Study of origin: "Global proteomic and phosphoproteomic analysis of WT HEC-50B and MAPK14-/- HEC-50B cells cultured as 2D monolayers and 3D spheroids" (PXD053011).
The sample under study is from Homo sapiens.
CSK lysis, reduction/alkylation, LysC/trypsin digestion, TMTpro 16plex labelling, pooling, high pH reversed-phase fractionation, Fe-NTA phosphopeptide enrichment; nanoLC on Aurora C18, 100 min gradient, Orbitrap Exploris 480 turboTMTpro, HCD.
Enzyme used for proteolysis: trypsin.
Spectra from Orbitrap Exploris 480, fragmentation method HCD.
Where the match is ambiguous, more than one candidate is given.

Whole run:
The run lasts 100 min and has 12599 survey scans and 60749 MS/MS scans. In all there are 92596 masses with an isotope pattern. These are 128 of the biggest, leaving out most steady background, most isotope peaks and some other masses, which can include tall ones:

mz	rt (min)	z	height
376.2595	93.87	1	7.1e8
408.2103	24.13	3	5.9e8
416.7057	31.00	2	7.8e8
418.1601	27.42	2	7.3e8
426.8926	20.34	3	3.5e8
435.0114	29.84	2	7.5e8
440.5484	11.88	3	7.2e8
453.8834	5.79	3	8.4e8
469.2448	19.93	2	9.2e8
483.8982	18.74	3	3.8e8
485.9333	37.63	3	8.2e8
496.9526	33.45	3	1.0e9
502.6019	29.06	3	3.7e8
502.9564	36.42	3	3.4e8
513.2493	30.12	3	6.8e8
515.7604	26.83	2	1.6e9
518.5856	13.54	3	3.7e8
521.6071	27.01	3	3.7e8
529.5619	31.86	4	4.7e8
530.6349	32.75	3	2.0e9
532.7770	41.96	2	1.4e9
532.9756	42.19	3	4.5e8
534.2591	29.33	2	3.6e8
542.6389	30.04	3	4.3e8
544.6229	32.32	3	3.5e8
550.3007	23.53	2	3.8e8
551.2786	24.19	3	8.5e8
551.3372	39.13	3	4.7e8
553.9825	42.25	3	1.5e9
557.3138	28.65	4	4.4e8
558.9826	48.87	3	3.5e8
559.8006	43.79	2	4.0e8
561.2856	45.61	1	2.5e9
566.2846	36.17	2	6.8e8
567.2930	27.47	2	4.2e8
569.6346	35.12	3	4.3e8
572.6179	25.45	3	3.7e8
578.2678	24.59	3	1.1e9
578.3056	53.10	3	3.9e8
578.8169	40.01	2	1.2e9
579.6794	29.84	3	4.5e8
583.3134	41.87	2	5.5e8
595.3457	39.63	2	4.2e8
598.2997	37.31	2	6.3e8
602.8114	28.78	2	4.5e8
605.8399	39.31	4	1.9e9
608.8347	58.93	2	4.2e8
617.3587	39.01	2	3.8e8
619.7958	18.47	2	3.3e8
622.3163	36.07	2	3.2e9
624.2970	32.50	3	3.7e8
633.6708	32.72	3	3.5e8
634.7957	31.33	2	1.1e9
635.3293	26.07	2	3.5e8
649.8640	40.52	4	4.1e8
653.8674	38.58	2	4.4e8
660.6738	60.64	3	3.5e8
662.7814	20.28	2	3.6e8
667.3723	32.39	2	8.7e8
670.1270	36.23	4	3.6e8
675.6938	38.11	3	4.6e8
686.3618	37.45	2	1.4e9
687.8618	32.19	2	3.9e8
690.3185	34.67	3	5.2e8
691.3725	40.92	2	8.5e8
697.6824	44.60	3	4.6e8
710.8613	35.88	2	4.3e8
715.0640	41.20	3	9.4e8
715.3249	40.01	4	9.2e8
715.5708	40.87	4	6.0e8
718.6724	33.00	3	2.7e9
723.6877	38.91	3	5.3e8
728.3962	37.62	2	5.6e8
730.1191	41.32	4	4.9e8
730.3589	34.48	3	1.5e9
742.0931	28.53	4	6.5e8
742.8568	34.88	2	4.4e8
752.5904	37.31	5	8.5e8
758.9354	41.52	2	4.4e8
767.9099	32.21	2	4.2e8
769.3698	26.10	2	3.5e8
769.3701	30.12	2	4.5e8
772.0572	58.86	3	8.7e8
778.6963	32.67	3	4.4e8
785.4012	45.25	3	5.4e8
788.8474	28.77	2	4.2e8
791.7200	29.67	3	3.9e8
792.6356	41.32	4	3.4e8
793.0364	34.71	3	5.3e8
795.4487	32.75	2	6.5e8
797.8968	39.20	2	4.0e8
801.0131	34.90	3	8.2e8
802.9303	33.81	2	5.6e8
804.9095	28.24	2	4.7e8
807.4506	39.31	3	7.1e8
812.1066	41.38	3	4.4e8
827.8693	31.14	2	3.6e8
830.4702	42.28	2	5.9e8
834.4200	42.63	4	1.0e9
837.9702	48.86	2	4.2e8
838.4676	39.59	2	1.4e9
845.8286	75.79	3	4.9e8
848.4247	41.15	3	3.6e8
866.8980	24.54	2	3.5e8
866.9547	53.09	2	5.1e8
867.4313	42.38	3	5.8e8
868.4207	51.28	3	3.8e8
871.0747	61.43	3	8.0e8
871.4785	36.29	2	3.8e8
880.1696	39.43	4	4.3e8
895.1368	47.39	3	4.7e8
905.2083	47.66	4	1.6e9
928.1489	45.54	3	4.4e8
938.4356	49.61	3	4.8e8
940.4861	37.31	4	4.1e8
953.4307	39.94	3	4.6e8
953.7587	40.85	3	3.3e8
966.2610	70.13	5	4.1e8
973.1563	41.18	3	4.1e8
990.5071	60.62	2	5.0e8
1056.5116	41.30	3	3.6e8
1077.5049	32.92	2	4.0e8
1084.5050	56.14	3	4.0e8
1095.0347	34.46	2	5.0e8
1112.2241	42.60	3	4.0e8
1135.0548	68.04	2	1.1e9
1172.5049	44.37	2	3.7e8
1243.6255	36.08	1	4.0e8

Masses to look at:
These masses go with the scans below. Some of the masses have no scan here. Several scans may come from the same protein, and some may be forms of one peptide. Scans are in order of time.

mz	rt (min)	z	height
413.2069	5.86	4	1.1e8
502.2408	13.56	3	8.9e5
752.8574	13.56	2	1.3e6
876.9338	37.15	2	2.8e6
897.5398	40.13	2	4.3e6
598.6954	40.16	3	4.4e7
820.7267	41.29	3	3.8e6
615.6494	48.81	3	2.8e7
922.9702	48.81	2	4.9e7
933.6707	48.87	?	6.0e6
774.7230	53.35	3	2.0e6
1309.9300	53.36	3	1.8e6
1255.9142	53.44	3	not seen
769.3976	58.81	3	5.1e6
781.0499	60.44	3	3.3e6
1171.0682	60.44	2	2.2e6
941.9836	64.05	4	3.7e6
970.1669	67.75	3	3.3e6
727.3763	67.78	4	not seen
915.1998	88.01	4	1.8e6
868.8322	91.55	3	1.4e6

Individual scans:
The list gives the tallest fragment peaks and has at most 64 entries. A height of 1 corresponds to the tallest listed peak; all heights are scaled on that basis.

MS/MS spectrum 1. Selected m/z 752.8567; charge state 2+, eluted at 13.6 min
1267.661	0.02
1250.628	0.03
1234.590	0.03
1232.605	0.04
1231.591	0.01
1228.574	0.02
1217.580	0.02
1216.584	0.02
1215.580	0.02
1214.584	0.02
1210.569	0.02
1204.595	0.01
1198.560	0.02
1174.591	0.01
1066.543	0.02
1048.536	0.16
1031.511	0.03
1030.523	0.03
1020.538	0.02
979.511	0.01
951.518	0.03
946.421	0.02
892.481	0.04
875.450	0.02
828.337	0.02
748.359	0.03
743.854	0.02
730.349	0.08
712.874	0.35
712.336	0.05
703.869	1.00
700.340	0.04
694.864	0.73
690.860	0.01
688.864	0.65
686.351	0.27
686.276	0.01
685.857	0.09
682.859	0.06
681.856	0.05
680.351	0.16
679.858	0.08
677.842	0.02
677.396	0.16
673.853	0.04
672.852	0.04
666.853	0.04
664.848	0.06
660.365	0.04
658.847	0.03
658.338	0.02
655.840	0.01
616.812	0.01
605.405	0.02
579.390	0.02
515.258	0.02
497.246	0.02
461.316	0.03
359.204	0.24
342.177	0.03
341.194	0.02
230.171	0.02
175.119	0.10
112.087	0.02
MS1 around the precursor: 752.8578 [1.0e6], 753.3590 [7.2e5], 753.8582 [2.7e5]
Candidates, best first:
1) (tmtpro)-RTDTNSS(ph)PSR - near certain, 98%
Source protein: Cytoplasmic dynein 2 intermediate chain 1 (DYNC2I1, Q8WVS4)
Ion assignments: 703.869 is p-H3PO4++, 359.204 is y3, 677.396 is b3, 1048.536 is b7-H3PO4, 175.119 is y1, 730.349 is y7-H3PO4, 892.481 is b5, 660.365 is b3-NH3, 951.518 is a6, 461.316 is b1, 342.177 is y3-NH3, 112.087 is imm. R-NH3, 341.194 is y3-H2O, 743.854 is p-H2O++, 875.450 is b5-NH3, 946.421 is y9-H3PO4, 515.258 is y5-H3PO4, 616.812 is b9-H3PO4++, 979.511 is b6

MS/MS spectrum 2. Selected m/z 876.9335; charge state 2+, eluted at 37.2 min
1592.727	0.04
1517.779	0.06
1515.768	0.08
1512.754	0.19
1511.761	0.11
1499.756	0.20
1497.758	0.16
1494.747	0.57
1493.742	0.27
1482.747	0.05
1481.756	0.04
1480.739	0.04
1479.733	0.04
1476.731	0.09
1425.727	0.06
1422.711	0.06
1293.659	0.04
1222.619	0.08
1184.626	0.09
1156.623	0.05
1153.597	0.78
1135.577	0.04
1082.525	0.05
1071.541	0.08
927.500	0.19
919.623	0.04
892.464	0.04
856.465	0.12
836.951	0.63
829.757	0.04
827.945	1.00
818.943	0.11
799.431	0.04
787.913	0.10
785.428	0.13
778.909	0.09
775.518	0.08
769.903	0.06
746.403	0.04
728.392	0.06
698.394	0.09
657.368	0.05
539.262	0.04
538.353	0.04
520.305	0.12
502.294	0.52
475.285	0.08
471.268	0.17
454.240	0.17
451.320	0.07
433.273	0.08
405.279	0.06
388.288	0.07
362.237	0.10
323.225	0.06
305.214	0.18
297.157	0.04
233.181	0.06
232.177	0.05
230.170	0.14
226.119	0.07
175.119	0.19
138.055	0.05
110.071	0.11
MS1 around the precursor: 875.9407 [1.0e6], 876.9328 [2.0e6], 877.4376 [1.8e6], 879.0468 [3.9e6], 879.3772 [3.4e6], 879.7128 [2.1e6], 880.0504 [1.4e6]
Candidates, best first:
1) (tmtpro)-GAS(ph)PEAASGGLPQAR - near certain, 99%
Source protein: X-box-binding protein 1 (XBP1, P17861)
Ion assignments: 827.945 is p-H3PO4++, 1153.597 is y12, 502.294 is b3-H3PO4, 927.500 is y10, 175.119 is y1, 305.214 is cleaved tag, 471.268 is y4, 454.240 is y4-NH3, 785.428 is y8, 856.465 is y9, 362.237 is b1, 1184.626 is b11-H3PO4, 698.394 is y7, 1222.619 is y13-H3PO4, 1071.541 is b10-H3PO4, 433.273 is b2, 226.119 is internal-PQ, 728.392 is b5-H3PO4, 405.279 is a2, 799.431 is b6-H3PO4, 1293.659 is y14-H3PO4, 297.157 is internal-PQA, 1135.577 is y12-H2O

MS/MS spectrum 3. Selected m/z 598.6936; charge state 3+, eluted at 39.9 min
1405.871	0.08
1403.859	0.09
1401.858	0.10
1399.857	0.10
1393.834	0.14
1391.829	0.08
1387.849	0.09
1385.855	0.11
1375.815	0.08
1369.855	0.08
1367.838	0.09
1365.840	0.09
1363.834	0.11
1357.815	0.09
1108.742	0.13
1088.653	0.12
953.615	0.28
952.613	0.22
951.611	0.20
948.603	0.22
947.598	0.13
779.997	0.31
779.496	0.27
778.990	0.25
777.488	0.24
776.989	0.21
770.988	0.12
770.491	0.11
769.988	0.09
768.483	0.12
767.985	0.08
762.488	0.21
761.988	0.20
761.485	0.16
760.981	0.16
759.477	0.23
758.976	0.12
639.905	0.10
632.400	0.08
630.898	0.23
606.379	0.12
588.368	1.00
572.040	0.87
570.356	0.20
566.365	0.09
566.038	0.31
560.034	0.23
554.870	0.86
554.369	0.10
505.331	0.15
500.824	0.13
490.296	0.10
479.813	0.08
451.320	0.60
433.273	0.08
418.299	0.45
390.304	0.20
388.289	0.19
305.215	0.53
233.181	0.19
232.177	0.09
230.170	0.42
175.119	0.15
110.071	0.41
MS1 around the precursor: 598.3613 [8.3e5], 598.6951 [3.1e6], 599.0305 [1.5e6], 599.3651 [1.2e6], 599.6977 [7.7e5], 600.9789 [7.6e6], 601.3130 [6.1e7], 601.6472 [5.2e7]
Candidates, best first:
1) (tmtpro)-LST(ph)PQK(tmtpro)K(tmtpro) - very likely, 90%
Source protein: Isoform 3 of LIM domain kinase 2 (LIMK2, P53671-3) (or a close relative)
Ion assignments: 588.368 is b3-H3PO4, 554.870 is y4++, 451.320 is y1, 305.215 is cleaved tag, 418.299 is b1, 566.038 is p-H3PO4+++, 390.304 is a1, 505.331 is b2, 1108.742 is y4, 639.905 is y6-H3PO4++

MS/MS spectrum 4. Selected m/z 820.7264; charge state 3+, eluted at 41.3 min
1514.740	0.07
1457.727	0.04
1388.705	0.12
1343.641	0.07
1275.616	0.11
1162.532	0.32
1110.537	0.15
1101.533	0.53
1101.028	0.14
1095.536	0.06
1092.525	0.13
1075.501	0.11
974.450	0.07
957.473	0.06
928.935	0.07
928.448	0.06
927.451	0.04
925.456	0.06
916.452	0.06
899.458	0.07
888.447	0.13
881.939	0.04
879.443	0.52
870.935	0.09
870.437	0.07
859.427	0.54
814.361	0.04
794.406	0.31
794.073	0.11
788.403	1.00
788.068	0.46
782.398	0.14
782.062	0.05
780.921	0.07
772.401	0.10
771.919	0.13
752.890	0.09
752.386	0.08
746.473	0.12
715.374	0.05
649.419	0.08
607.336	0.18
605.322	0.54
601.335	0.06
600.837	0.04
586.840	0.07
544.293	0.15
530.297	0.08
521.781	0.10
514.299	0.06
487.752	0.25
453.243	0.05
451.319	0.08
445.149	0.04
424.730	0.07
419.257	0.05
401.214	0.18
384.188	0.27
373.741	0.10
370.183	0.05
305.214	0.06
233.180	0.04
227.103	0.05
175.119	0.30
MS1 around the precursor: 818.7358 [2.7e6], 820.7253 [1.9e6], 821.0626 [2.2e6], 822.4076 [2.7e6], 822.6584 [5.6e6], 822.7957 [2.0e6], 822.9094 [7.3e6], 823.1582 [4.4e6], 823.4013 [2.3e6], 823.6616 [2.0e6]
Candidates, best first:
1) (tmtpro)-NADSRGS(ph)LISTDSGNSLPER - near certain, 99%
Source protein: Dedicator of cytokinesis protein 9 (DOCK9, Q9BZ29)
Ion assignments: 788.403 is p-H3PO4+++ isotope, 859.427 is y8, 605.322 is b3, 879.443 is y17-H3PO4++, 788.068 is p-H3PO4+++, 1162.532 is y11, 175.119 is y1, 384.188 is y3-NH3, 487.752 is b7-H3PO4++, 401.214 is y3, 544.293 is b8-H3PO4++, 888.447 is b6-NH3, 1388.705 is y13, 1075.501 is y10, 1275.616 is y12, 772.401 is y7, 752.890 is b12-H3PO4++ isotope, 752.386 is b12-H3PO4++, 974.450 is y9, 424.730 is b5++, 1514.740 is y15-H3PO4, 601.335 is y5, 305.214 is cleaved tag, 514.299 is y4, 419.257 is b1, 715.374 is y6, 453.243 is b6++, 227.103 is internal-PE, 1457.727 is y14-H3PO4, 600.837 is b9-H3PO4++

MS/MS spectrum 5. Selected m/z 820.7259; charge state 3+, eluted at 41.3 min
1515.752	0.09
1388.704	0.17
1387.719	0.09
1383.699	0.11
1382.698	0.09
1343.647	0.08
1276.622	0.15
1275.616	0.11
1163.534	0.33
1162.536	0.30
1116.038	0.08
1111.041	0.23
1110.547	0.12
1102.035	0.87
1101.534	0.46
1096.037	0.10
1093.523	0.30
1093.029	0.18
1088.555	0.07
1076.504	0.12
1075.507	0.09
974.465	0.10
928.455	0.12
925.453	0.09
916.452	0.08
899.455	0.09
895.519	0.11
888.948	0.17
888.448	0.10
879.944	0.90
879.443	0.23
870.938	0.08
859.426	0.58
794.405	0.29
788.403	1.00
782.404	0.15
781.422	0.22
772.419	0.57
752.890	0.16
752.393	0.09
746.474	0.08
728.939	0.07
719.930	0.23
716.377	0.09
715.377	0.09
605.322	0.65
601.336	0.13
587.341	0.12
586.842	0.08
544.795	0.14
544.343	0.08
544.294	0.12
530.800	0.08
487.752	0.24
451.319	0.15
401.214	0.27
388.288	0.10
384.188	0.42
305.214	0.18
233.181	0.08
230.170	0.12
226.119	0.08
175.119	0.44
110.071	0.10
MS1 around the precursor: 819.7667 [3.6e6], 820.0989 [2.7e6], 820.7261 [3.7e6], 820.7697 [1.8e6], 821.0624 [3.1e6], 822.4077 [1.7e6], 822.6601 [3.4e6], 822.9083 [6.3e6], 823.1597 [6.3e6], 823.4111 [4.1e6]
The same precursor as scan 4 and at about the same time. Shared peaks include scan 4's y5, y6, y8, y9, y10, y11, y12 and y13.
Candidates, best first:
1) (tmtpro)-NADSRGS(ph)LISTDSGNSLPER - very likely, 90%
2) (tmtpro)-NADS(ph)RGSLISTDSGNSLPER - long shot, 10%
The site of the modification is ambiguous.
Source protein: Dedicator of cytokinesis protein 9 (DOCK9, Q9BZ29)
Ion assignments, assuming the first: 605.322 is b3, 859.426 is y8, 175.119 is y1, 384.188 is y3-NH3, 1163.534 is y11 isotope, 1162.536 is y11, 401.214 is y3, 487.752 is b7-H3PO4++, 879.443 is y17-H3PO4++, 305.214 is cleaved tag, 1388.704 is y13, 752.890 is b12-H3PO4++ isotope, 1276.622 is y12 isotope, 544.795 is b8-H3PO4++ isotope, 601.336 is y5, 544.294 is b8-H3PO4++, 1275.616 is y12, 888.448 is b6-NH3, 974.465 is y9, 752.393 is b12-H3PO4++, 715.377 is y6, 1075.507 is y10

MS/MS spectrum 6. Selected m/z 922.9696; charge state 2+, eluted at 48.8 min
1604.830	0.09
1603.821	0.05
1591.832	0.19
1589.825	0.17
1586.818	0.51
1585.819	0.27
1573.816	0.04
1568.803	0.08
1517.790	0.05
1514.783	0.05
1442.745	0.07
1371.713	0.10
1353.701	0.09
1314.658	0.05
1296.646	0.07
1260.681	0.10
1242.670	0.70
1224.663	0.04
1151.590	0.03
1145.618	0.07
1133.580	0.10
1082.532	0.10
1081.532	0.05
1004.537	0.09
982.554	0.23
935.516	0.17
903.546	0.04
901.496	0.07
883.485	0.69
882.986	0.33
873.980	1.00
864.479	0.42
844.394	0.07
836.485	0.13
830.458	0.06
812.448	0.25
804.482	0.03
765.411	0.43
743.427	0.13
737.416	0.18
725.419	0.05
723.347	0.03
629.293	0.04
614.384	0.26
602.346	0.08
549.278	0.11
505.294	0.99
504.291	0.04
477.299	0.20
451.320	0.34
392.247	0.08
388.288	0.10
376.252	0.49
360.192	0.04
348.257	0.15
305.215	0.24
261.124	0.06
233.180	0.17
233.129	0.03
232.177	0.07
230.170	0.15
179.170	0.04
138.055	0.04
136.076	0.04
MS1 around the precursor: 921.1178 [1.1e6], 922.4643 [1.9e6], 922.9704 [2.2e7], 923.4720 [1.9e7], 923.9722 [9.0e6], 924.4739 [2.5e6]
Candidates, best first:
1) (tmtpro)-AEPYVAS(ph)EYK(tmtpro) - near certain, 99%
Source protein: Dedicator of cytokinesis protein 9 (DOCK9, Q9BZ29)
Ion assignments: 873.980 is p-H3PO4++, 505.294 is b2, 1242.670 is y8-H3PO4, 883.485 is y5-H3PO4, 376.252 is b1, 765.411 is b4, 864.479 is b5, 451.320 is y1, 614.384 is y2, 812.448 is y4-H3PO4, 305.215 is cleaved tag, 982.554 is y6-H3PO4, 477.299 is a2, 737.416 is a4, 935.516 is b6, 348.257 is a1, 836.485 is a5, 743.427 is y3, 1133.580 is b8-H3PO4, 1371.713 is y9-H3PO4, 1004.537 is b7-H3PO4, 602.346 is b3, 1296.646 is b9-H3PO4, 1145.618 is y7-H3PO4, 261.124 is internal-PY, 725.419 is y3-H2O, 136.076 is imm. Y, 360.192 is internal-PYV, 233.129 is internal-PY-CO

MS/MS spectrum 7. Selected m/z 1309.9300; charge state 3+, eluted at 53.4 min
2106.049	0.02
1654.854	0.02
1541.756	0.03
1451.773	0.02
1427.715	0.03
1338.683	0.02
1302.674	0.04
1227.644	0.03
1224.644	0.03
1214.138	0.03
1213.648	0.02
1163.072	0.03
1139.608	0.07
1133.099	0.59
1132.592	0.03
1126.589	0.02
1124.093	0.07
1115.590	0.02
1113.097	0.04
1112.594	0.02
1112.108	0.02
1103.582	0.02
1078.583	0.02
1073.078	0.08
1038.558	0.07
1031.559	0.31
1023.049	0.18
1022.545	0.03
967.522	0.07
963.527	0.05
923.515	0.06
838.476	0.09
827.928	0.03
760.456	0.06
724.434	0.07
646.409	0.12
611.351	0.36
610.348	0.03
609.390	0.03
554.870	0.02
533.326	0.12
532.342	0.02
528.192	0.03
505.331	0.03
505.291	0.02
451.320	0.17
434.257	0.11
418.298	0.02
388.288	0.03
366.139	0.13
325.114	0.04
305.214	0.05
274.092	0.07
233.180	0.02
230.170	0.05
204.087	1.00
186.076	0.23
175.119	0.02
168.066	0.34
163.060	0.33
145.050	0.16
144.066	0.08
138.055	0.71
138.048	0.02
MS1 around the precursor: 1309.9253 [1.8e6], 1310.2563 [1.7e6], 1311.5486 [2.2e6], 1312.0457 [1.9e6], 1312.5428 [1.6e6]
Candidates, best first: unknown

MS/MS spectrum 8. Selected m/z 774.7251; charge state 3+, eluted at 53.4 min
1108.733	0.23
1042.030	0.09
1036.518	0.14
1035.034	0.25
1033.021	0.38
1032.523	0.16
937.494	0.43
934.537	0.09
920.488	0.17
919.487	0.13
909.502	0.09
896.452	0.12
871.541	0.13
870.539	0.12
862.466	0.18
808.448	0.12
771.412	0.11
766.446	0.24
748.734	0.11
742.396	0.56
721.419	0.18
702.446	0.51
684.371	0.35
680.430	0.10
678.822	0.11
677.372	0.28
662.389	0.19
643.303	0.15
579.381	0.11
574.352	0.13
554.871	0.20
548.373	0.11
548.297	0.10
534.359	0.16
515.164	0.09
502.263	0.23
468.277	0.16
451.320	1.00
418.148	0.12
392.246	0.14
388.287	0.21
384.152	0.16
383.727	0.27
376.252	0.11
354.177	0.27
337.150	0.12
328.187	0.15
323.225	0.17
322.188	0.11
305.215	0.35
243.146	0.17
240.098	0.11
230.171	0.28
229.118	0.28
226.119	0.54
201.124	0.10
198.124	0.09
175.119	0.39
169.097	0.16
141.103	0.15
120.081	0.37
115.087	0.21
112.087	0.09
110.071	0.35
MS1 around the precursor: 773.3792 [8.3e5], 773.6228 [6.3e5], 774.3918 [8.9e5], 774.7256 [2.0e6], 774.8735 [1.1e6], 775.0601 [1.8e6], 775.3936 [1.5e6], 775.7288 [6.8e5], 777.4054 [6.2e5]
Candidates, best first:
1) (tmtpro)-SLS(ph)FSEPQQPAPAM(ox)K(tmtpro) - likely, 75%
2) (tmtpro)-SLSFS(ph)EPQQPAPAM(ox)K(tmtpro) - long shot, 25%
The site of the modification is ambiguous.
Source protein: Zinc finger protein 395 (ZNF395, Q9H8N7)
Ion assignments, assuming the first: 451.320 is y1, 702.446 is y4-CH4SO, 937.494 is b6-H3PO4, 120.081 is imm. F, 305.215 is cleaved tag, 383.727 is y4++, 354.177 is internal-PQQ, 766.446 is y4, 721.419 is b4-H3PO4, 534.359 is y2-CH4SO, 392.246 is b1, 871.541 is y6-CH4SO isotope, 574.352 is b3-H3PO4, 808.448 is b5-H3PO4, 870.539 is y6-CH4SO, 934.537 is y6

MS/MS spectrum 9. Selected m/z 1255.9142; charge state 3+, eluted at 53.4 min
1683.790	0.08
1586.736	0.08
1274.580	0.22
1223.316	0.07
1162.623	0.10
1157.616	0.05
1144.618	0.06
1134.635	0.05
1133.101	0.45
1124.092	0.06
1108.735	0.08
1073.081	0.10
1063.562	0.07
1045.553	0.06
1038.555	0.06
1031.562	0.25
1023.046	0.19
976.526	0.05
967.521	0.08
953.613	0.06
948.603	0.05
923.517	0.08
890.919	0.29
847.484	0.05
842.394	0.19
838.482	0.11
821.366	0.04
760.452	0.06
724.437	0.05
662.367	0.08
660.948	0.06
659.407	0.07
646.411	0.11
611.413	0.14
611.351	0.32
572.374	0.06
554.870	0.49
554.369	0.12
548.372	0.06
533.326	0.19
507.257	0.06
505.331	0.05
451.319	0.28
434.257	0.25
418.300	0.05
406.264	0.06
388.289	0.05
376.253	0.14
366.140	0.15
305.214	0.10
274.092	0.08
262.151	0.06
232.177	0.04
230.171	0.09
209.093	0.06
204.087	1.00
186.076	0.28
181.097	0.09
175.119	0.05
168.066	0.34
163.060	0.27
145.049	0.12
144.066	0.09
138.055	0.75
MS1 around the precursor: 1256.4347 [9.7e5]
Candidates, best first:
1) (tmtpro)-EVLNYTAENIC(cam)K(tmtpro) carrying about 1703 Da of N-glycan of unsettled composition, taking the precursor as the M+1 isotope peak - very likely, 90%
Source protein: Thioredoxin domain-containing protein 11 (TXNDC11, Q6PKC3)
Ion assignments: 204.087 is oxonium HexNAc, 138.055 is oxonium HexNAc fragment, 1133.101 is Y1++, 168.066 is oxonium HexNAc-2H2O, 611.351 is y2, 186.076 is oxonium HexNAc-H2O, 451.319 is y1, 1031.562 is Y0++, 434.257 is b1, 533.326 is b2, 366.140 is oxonium HexHexNAc, 646.411 is b3, 838.482 is y4, 305.214 is cleaved tag, 144.066 is oxonium HexNAc fragment, 967.521 is y5, 923.517 is b5, 1038.555 is y6, 406.264 is a1, 760.452 is b4, 724.437 is y3, 505.331 is a2

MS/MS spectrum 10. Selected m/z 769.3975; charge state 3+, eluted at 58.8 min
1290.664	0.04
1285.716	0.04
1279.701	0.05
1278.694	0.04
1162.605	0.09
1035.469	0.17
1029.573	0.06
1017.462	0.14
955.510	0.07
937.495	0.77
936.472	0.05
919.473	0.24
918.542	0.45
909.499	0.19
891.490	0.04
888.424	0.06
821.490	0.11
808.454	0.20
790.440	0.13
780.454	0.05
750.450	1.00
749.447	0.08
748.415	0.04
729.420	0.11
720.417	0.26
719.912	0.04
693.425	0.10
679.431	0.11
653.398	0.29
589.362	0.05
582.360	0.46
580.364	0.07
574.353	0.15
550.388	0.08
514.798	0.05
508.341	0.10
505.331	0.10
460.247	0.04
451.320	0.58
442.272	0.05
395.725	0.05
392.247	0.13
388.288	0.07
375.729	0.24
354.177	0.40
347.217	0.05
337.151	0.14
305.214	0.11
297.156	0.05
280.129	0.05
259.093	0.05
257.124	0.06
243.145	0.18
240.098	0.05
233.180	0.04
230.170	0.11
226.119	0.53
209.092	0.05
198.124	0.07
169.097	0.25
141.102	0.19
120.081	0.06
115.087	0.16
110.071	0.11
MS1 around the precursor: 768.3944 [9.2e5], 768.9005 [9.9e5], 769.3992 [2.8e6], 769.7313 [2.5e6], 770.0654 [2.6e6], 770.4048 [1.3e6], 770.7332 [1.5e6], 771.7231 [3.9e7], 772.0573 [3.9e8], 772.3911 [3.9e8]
Candidates, best first:
1) (tmtpro)-SLS(ph)FSEPQQPAPAMK(tmtpro) - near certain, 98%
Source protein: Zinc finger protein 395 (ZNF395, Q9H8N7)
Ion assignments: 750.450 is y4, 937.495 is b6-H3PO4, 451.320 is y1, 226.119 is internal-PQ, 582.360 is y2, 918.542 is y6, 354.177 is internal-PQQ, 653.398 is y3, 169.097 is internal-PA, 375.729 is y4++, 808.454 is b5-H3PO4, 141.102 is internal-PA-CO, 1035.469 is b6, 574.353 is b3-H3PO4, 1017.462 is b6-H2O, 392.247 is b1, 305.214 is cleaved tag, 821.490 is y5, 505.331 is b2, 1162.605 is b8-H3PO4, 198.124 is internal-PQ-CO, 120.081 is imm. F, 888.424 is b5-H2O, 257.124 is internal-QQ, 1029.573 is y7-NH3, 297.156 is internal-QPA, 1290.664 is b9-H3PO4

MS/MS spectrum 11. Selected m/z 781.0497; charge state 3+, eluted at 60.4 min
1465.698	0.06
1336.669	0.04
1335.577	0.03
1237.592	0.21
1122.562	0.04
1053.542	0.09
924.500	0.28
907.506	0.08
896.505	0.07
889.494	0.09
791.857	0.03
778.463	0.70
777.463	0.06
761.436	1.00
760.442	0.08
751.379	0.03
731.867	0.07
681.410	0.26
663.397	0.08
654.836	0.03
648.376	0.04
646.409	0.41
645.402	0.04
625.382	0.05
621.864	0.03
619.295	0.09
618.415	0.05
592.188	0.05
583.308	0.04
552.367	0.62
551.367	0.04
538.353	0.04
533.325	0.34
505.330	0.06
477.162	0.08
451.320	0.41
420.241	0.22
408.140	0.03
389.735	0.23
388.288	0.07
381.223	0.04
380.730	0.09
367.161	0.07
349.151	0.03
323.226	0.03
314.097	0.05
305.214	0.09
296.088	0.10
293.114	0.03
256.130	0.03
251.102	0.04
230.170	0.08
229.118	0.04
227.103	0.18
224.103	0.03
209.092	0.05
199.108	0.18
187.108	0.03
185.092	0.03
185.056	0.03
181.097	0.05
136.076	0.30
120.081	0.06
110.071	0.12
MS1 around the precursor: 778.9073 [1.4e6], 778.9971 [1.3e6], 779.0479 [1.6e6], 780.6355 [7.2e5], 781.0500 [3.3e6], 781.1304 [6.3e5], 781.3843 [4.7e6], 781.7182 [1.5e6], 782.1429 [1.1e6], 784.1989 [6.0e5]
Candidates, best first:
1) (tmtpro)-DIIDYES(ph)DVEPETK(tmtpro) - near certain, 99%
Source protein: DNA annealing helicase and endonuclease ZRANB3 (ZRANB3, Q5FWF4)
Ion assignments: 761.436 is b4, 778.463 is y4, 552.367 is y2, 451.320 is y1, 646.409 is b3, 533.325 is b2, 136.076 is imm. Y, 924.500 is b5, 681.410 is y3, 389.735 is y4++, 420.241 is b1, 1237.592 is b8-H3PO4, 227.103 is internal-EP, 199.108 is internal-EP-CO, 305.214 is cleaved tag, 1053.542 is b6, 380.730 is y4-H2O++, 889.494 is y5-H2O, 663.397 is y3-H2O, 907.506 is y5, 896.505 is a5, 1465.698 is b10-H3PO4, 505.330 is a2, 209.092 is internal-EP-H2O, 618.415 is a3, 1336.669 is b9-H3PO4, 229.118 is internal-ID, 1122.562 is b7-H3PO4, 381.223 is y4-NH3++, 1335.577 is b8, 293.114 is internal-YE, 408.140 is internal-DYE

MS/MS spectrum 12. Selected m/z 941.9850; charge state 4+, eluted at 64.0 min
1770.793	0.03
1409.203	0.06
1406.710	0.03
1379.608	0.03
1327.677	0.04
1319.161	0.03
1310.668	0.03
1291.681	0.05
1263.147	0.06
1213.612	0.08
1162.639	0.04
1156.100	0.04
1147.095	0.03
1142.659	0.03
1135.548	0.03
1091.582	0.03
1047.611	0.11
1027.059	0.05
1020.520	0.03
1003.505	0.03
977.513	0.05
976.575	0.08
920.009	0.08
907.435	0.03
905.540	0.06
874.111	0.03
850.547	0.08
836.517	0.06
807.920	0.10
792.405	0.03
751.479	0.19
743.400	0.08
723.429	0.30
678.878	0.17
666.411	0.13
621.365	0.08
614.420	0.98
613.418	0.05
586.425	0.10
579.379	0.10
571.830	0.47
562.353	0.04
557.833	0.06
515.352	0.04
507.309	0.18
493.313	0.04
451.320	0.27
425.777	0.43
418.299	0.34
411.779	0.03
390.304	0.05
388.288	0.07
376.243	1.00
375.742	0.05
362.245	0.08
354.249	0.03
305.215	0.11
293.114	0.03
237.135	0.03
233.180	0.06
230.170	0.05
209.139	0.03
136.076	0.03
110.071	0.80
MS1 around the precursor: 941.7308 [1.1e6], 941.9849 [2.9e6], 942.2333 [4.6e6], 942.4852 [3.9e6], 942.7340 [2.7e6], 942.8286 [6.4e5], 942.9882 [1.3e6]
Candidates, best first:
1) (tmtpro)-LPVHVYEVDEEVDK(tmtpro)DEDAAS(ph)LGSQK(tmtpro) - near certain, 99%
Source protein: Dedicator of cytokinesis protein 9 (DOCK9, Q9BZ29)
Ion assignments: 376.243 is b4++, 614.420 is b3, 110.071 is imm. H, 571.830 is b7++, 425.777 is b5++, 418.299 is b1, 723.429 is y4, 451.320 is y1, 751.479 is b4, 507.309 is b6++, 678.878 is b9++, 666.411 is y3, 1047.611 is y8-H3PO4, 305.215 is cleaved tag, 807.920 is b11++, 579.379 is y2, 586.425 is a3, 850.547 is b5, 1213.612 is y17-H3PO4++, 976.575 is y7-H3PO4, 920.009 is y12-H3PO4++, 621.365 is b8++, 743.400 is b10++, 905.540 is y6-H3PO4, 1409.203 is y20-H3PO4++, 836.517 is y5, 1263.147 is y18-H3PO4++, 977.513 is y13-H3PO4++, 1027.059 is y14-H3PO4++, 1291.681 is y10-H3PO4, 390.304 is a1, 562.353 is y2-NH3, 515.352 is b2, 1327.677 is y19-H3PO4++, 1156.100 is y16-H3PO4++, 1162.639 is y9-H3PO4, 237.135 is internal-VH, 293.114 is internal-YE, 1310.668 is b17++, 1406.710 is y11-H3PO4, 209.139 is internal-VH-CO, 874.111 is b17+++, 792.405 is internal-DK(tmtpro)DE, 1142.659 is b7, 1091.582 is y15-H3PO4++, 136.076 is imm. Y

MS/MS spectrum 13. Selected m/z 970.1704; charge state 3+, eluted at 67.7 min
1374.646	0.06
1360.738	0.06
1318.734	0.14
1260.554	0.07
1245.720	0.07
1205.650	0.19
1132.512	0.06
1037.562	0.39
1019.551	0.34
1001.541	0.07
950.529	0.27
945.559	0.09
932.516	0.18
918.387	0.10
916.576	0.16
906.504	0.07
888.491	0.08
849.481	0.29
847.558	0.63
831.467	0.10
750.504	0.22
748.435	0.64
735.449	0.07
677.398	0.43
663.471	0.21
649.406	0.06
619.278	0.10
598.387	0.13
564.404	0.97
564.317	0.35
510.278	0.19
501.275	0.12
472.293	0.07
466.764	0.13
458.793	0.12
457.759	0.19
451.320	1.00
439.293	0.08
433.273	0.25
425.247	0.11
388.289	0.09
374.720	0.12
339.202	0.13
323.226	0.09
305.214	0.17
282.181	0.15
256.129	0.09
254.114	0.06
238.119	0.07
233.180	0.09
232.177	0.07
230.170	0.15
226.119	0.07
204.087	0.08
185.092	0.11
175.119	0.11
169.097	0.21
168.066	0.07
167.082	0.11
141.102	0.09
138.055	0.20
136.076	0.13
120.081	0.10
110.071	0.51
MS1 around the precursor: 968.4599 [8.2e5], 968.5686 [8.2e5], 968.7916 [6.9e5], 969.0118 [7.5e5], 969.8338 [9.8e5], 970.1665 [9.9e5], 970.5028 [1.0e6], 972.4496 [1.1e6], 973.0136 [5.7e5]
Candidates, best first:
1) (tmtpro)-QMLATTSPALMNGSGQS(ph)PSVLK(tmtpro) selected as M+2 - likely, 70%
2) (tmtpro)-QMLATTSPALMN(deam)GS(ph)GQSPSVLK(tmtpro) selected as M+1 - long shot, 30%
Source protein: Dedicator of cytokinesis protein 9 (DOCK9, Q9BZ29)
Ion assignments, assuming the first: 451.320 is y1, 564.404 is y2, 748.435 is b4, 847.558 is y5, 677.398 is b3, 1037.562 is b7, 564.317 is b2, 1019.551 is b7-H2O, 849.481 is b5, 950.529 is b6, 433.273 is b1, 750.504 is y4, 169.097 is internal-PA, 663.471 is y3, 1205.650 is b9, 932.516 is b6-H2O, 305.214 is cleaved tag, 916.576 is y6-H3PO4, 282.181 is internal-PAL, 1318.734 is b10, 458.793 is y6-H3PO4++, 167.082 is internal-SP-H2O, 185.092 is internal-SP, 831.467 is b5-H2O, 256.129 is internal-SPA, 141.102 is internal-PA-CO, 1245.720 is y10-H3PO4, 238.119 is internal-SPA-H2O, 649.406 is a3

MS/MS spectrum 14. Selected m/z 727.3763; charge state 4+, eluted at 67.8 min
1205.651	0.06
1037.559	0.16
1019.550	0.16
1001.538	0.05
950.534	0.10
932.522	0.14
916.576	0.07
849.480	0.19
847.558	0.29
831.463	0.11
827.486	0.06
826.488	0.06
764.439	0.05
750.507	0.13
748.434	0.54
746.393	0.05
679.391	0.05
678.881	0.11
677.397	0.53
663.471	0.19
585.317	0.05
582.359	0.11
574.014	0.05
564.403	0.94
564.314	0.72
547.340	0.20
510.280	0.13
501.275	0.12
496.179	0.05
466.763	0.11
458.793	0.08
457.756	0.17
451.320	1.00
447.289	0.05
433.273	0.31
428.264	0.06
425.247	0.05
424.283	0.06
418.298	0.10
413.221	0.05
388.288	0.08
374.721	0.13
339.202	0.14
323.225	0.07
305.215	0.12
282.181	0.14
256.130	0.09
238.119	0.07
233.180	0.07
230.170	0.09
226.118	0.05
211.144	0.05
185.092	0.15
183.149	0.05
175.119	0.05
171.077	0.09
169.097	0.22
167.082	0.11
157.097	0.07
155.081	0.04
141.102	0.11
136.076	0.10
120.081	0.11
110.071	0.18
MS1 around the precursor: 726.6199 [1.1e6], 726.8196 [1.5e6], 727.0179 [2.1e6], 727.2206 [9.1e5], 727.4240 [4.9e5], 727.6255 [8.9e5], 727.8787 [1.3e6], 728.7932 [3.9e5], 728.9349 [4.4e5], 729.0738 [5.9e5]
Candidates, best first:
1) (tmtpro)-QMLATTSPALMNGSGQS(ph)PSVLK(tmtpro) - very likely, 90%
Source protein: Dedicator of cytokinesis protein 9 (DOCK9, Q9BZ29)
Ion assignments: 451.320 is y1, 564.403 is y2, 564.314 is b2, 748.434 is b4, 677.397 is b3, 433.273 is b1, 847.558 is y5, 169.097 is internal-PA, 663.471 is y3, 849.480 is b5, 1037.559 is b7, 1019.550 is b7-H2O, 185.092 is internal-SP, 282.181 is internal-PAL, 932.522 is b6-H2O, 750.507 is y4, 305.215 is cleaved tag, 141.102 is internal-PA-CO, 167.082 is internal-SP-H2O, 950.534 is b6, 256.130 is internal-SPA, 458.793 is y6-H3PO4++, 157.097 is internal-SP-CO, 238.119 is internal-SPA-H2O, 916.576 is y6-H3PO4, 424.283 is y5++, 1205.651 is b9, 413.221 is internal-PALM

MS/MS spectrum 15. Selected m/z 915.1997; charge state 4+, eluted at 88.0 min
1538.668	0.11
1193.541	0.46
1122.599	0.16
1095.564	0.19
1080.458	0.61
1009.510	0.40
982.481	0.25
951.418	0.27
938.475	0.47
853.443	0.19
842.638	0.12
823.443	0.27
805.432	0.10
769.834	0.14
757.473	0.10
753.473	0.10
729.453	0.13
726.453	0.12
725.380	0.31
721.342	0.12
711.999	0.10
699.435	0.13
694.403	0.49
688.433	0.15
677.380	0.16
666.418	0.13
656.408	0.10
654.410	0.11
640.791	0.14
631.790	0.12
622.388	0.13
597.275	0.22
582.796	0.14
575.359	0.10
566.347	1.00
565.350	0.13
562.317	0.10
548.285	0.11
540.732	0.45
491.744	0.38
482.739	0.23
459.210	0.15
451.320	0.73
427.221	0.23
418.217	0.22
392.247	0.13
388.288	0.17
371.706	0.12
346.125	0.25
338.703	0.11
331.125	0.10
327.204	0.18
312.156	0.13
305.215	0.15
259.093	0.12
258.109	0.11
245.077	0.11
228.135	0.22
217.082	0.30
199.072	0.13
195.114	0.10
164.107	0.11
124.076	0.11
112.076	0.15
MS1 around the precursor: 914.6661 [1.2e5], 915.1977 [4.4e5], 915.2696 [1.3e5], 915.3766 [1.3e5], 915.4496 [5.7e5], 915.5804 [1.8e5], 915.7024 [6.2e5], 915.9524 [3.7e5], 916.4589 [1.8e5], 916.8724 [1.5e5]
Candidates, best first:
1) (tmtpro)-STS(ph)YQELSEELVQVVENSELADEQDK(tmtpro) - likely, 65%
2) (tmtpro)-ST(ph)SYQELSEELVQVVENSELADEQDK(tmtpro) - long shot, 25%
The site of the modification is ambiguous.
Source protein: Proton-activated chloride channel (PACC1, Q9H813)
Ion assignments, assuming the first: 566.347 is y2, 451.320 is y1, 1080.458 is b6, 694.403 is y3, 938.475 is y5, 1193.541 is b7, 1009.510 is y6, 725.380 is b4-H3PO4, 217.082 is internal-SE, 823.443 is y4, 951.418 is b5, 982.481 is b6-H3PO4, 346.125 is internal-SEE, 228.135 is internal-VQ, 853.443 is b5-H3PO4, 1095.564 is b7-H3PO4, 327.204 is internal-VQV, 1122.599 is y7, 677.380 is y3-NH3, 459.210 is internal-ELSE, 305.215 is cleaved tag, 392.247 is b1, 199.072 is internal-SE-H2O, 259.093 is internal-EE, 1538.668 is b10, 338.703 is y3-H2O++, 245.077 is internal-DE, 258.109 is internal-QE, 562.317 is b3-H3PO4, 331.125 is internal-ENS, 805.432 is y4-H2O

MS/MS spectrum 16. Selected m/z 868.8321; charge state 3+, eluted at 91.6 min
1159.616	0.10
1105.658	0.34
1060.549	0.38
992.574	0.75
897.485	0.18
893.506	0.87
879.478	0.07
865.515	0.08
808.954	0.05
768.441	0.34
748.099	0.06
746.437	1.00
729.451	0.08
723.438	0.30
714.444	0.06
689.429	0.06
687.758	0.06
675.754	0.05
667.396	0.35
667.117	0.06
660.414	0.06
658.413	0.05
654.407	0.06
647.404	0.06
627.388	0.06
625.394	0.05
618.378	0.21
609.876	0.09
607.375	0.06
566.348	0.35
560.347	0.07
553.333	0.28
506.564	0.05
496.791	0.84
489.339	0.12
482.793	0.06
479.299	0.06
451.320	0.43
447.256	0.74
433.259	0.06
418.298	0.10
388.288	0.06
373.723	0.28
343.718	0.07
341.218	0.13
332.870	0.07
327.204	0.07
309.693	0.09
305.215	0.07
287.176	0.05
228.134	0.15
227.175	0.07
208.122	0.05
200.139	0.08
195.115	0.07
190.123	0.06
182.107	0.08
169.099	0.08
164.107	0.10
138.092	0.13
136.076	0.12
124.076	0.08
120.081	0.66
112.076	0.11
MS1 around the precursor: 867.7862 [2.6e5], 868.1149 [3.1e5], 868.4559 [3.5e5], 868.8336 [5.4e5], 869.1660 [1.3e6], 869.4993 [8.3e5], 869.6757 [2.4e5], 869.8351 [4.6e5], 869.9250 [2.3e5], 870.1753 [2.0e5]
Candidates, best first:
1) (tmtpro)-LAEQFVLLNLVYETTDK(tmtpro) - near certain, 99%
Source protein: Anterior gradient protein 2 homolog (AGR2, O95994)
Ion assignments: 746.437 is b4, 893.506 is b5, 992.574 is b6, 120.081 is imm. F, 451.320 is y1, 1060.549 is y6, 566.348 is y2, 667.396 is y3, 1105.658 is b7, 768.441 is y4, 618.378 is b3, 897.485 is y5, 228.134 is internal-LN, 341.218 is internal-LLN, 489.339 is b2, 136.076 is imm. Y, 1159.616 is y7, 418.298 is b1, 865.515 is a5, 200.139 is internal-LN-CO, 227.175 is internal-LL, 879.478 is y5-H2O, 305.215 is cleaved tag, 327.204 is internal-NLV

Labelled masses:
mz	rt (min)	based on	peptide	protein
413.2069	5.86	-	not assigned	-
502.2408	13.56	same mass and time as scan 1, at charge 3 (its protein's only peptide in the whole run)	(tmtpro)-RTDTNSS(ph)PSR	DYNC2I1 (rests on one peptide)
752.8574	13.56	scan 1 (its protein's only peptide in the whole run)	(tmtpro)-RTDTNSS(ph)PSR	DYNC2I1 (rests on one peptide)
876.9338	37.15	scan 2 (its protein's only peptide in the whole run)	(tmtpro)-GAS(ph)PEAASGGLPQAR	XBP1 (rests on one peptide)
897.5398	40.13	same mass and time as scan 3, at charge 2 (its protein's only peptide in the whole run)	(tmtpro)-LST(ph)PQK(tmtpro)K(tmtpro)	LIMK2 (or a close relative) (rests on one peptide)
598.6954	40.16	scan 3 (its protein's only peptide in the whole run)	(tmtpro)-LST(ph)PQK(tmtpro)K(tmtpro)	LIMK2 (or a close relative) (rests on one peptide)
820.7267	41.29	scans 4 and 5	(tmtpro)-NADSRGS(ph)LISTDSGNSLPER	DOCK9
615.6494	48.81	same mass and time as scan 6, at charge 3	(tmtpro)-AEPYVAS(ph)EYK(tmtpro)	DOCK9
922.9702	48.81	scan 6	(tmtpro)-AEPYVAS(ph)EYK(tmtpro)	DOCK9
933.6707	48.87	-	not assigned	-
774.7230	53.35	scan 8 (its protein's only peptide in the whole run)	(tmtpro)-SLS(ph)FSEPQQPAPAM(ox)K(tmtpro) (site uncertain)	ZNF395 (rests on one peptide)
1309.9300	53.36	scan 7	not assigned	-
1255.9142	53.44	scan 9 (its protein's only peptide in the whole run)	(tmtpro)-EVLNYTAENIC(cam)K(tmtpro), glycosylated (about 1703 Da of glycan, composition uncertain), taking the precursor as the M+1 isotope peak	TXNDC11 (rests on one peptide)
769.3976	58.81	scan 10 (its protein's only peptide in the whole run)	(tmtpro)-SLS(ph)FSEPQQPAPAMK(tmtpro)	ZNF395 (rests on one peptide)
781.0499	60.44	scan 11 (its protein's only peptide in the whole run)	(tmtpro)-DIIDYES(ph)DVEPETK(tmtpro)	ZRANB3 (rests on one peptide)
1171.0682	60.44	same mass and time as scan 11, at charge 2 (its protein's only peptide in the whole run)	(tmtpro)-DIIDYES(ph)DVEPETK(tmtpro)	ZRANB3 (rests on one peptide)
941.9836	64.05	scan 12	(tmtpro)-LPVHVYEVDEEVDK(tmtpro)DEDAAS(ph)LGSQK(tmtpro)	DOCK9
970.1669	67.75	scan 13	(tmtpro)-QMLATTSPALMNGSGQS(ph)PSVLK(tmtpro) selected as M+2 (modification uncertain)	DOCK9
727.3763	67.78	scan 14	(tmtpro)-QMLATTSPALMNGSGQS(ph)PSVLK(tmtpro)	DOCK9
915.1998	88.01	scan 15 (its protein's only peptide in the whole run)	(tmtpro)-STS(ph)YQELSEELVQVVENSELADEQDK(tmtpro) (site uncertain)	PACC1 (rests on one peptide)
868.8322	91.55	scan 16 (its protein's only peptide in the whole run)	(tmtpro)-LAEQFVLLNLVYETTDK(tmtpro)	AGR2 (rests on one peptide)

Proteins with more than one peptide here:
- Scans 4, 5, 6, 12, 13 and 14: 4 peptides of Dedicator of cytokinesis protein 9 (DOCK9, Q9BZ29). These scans cover residues 148-172, 427-448, 921-930 and 1249-1268 of its 2069 residues.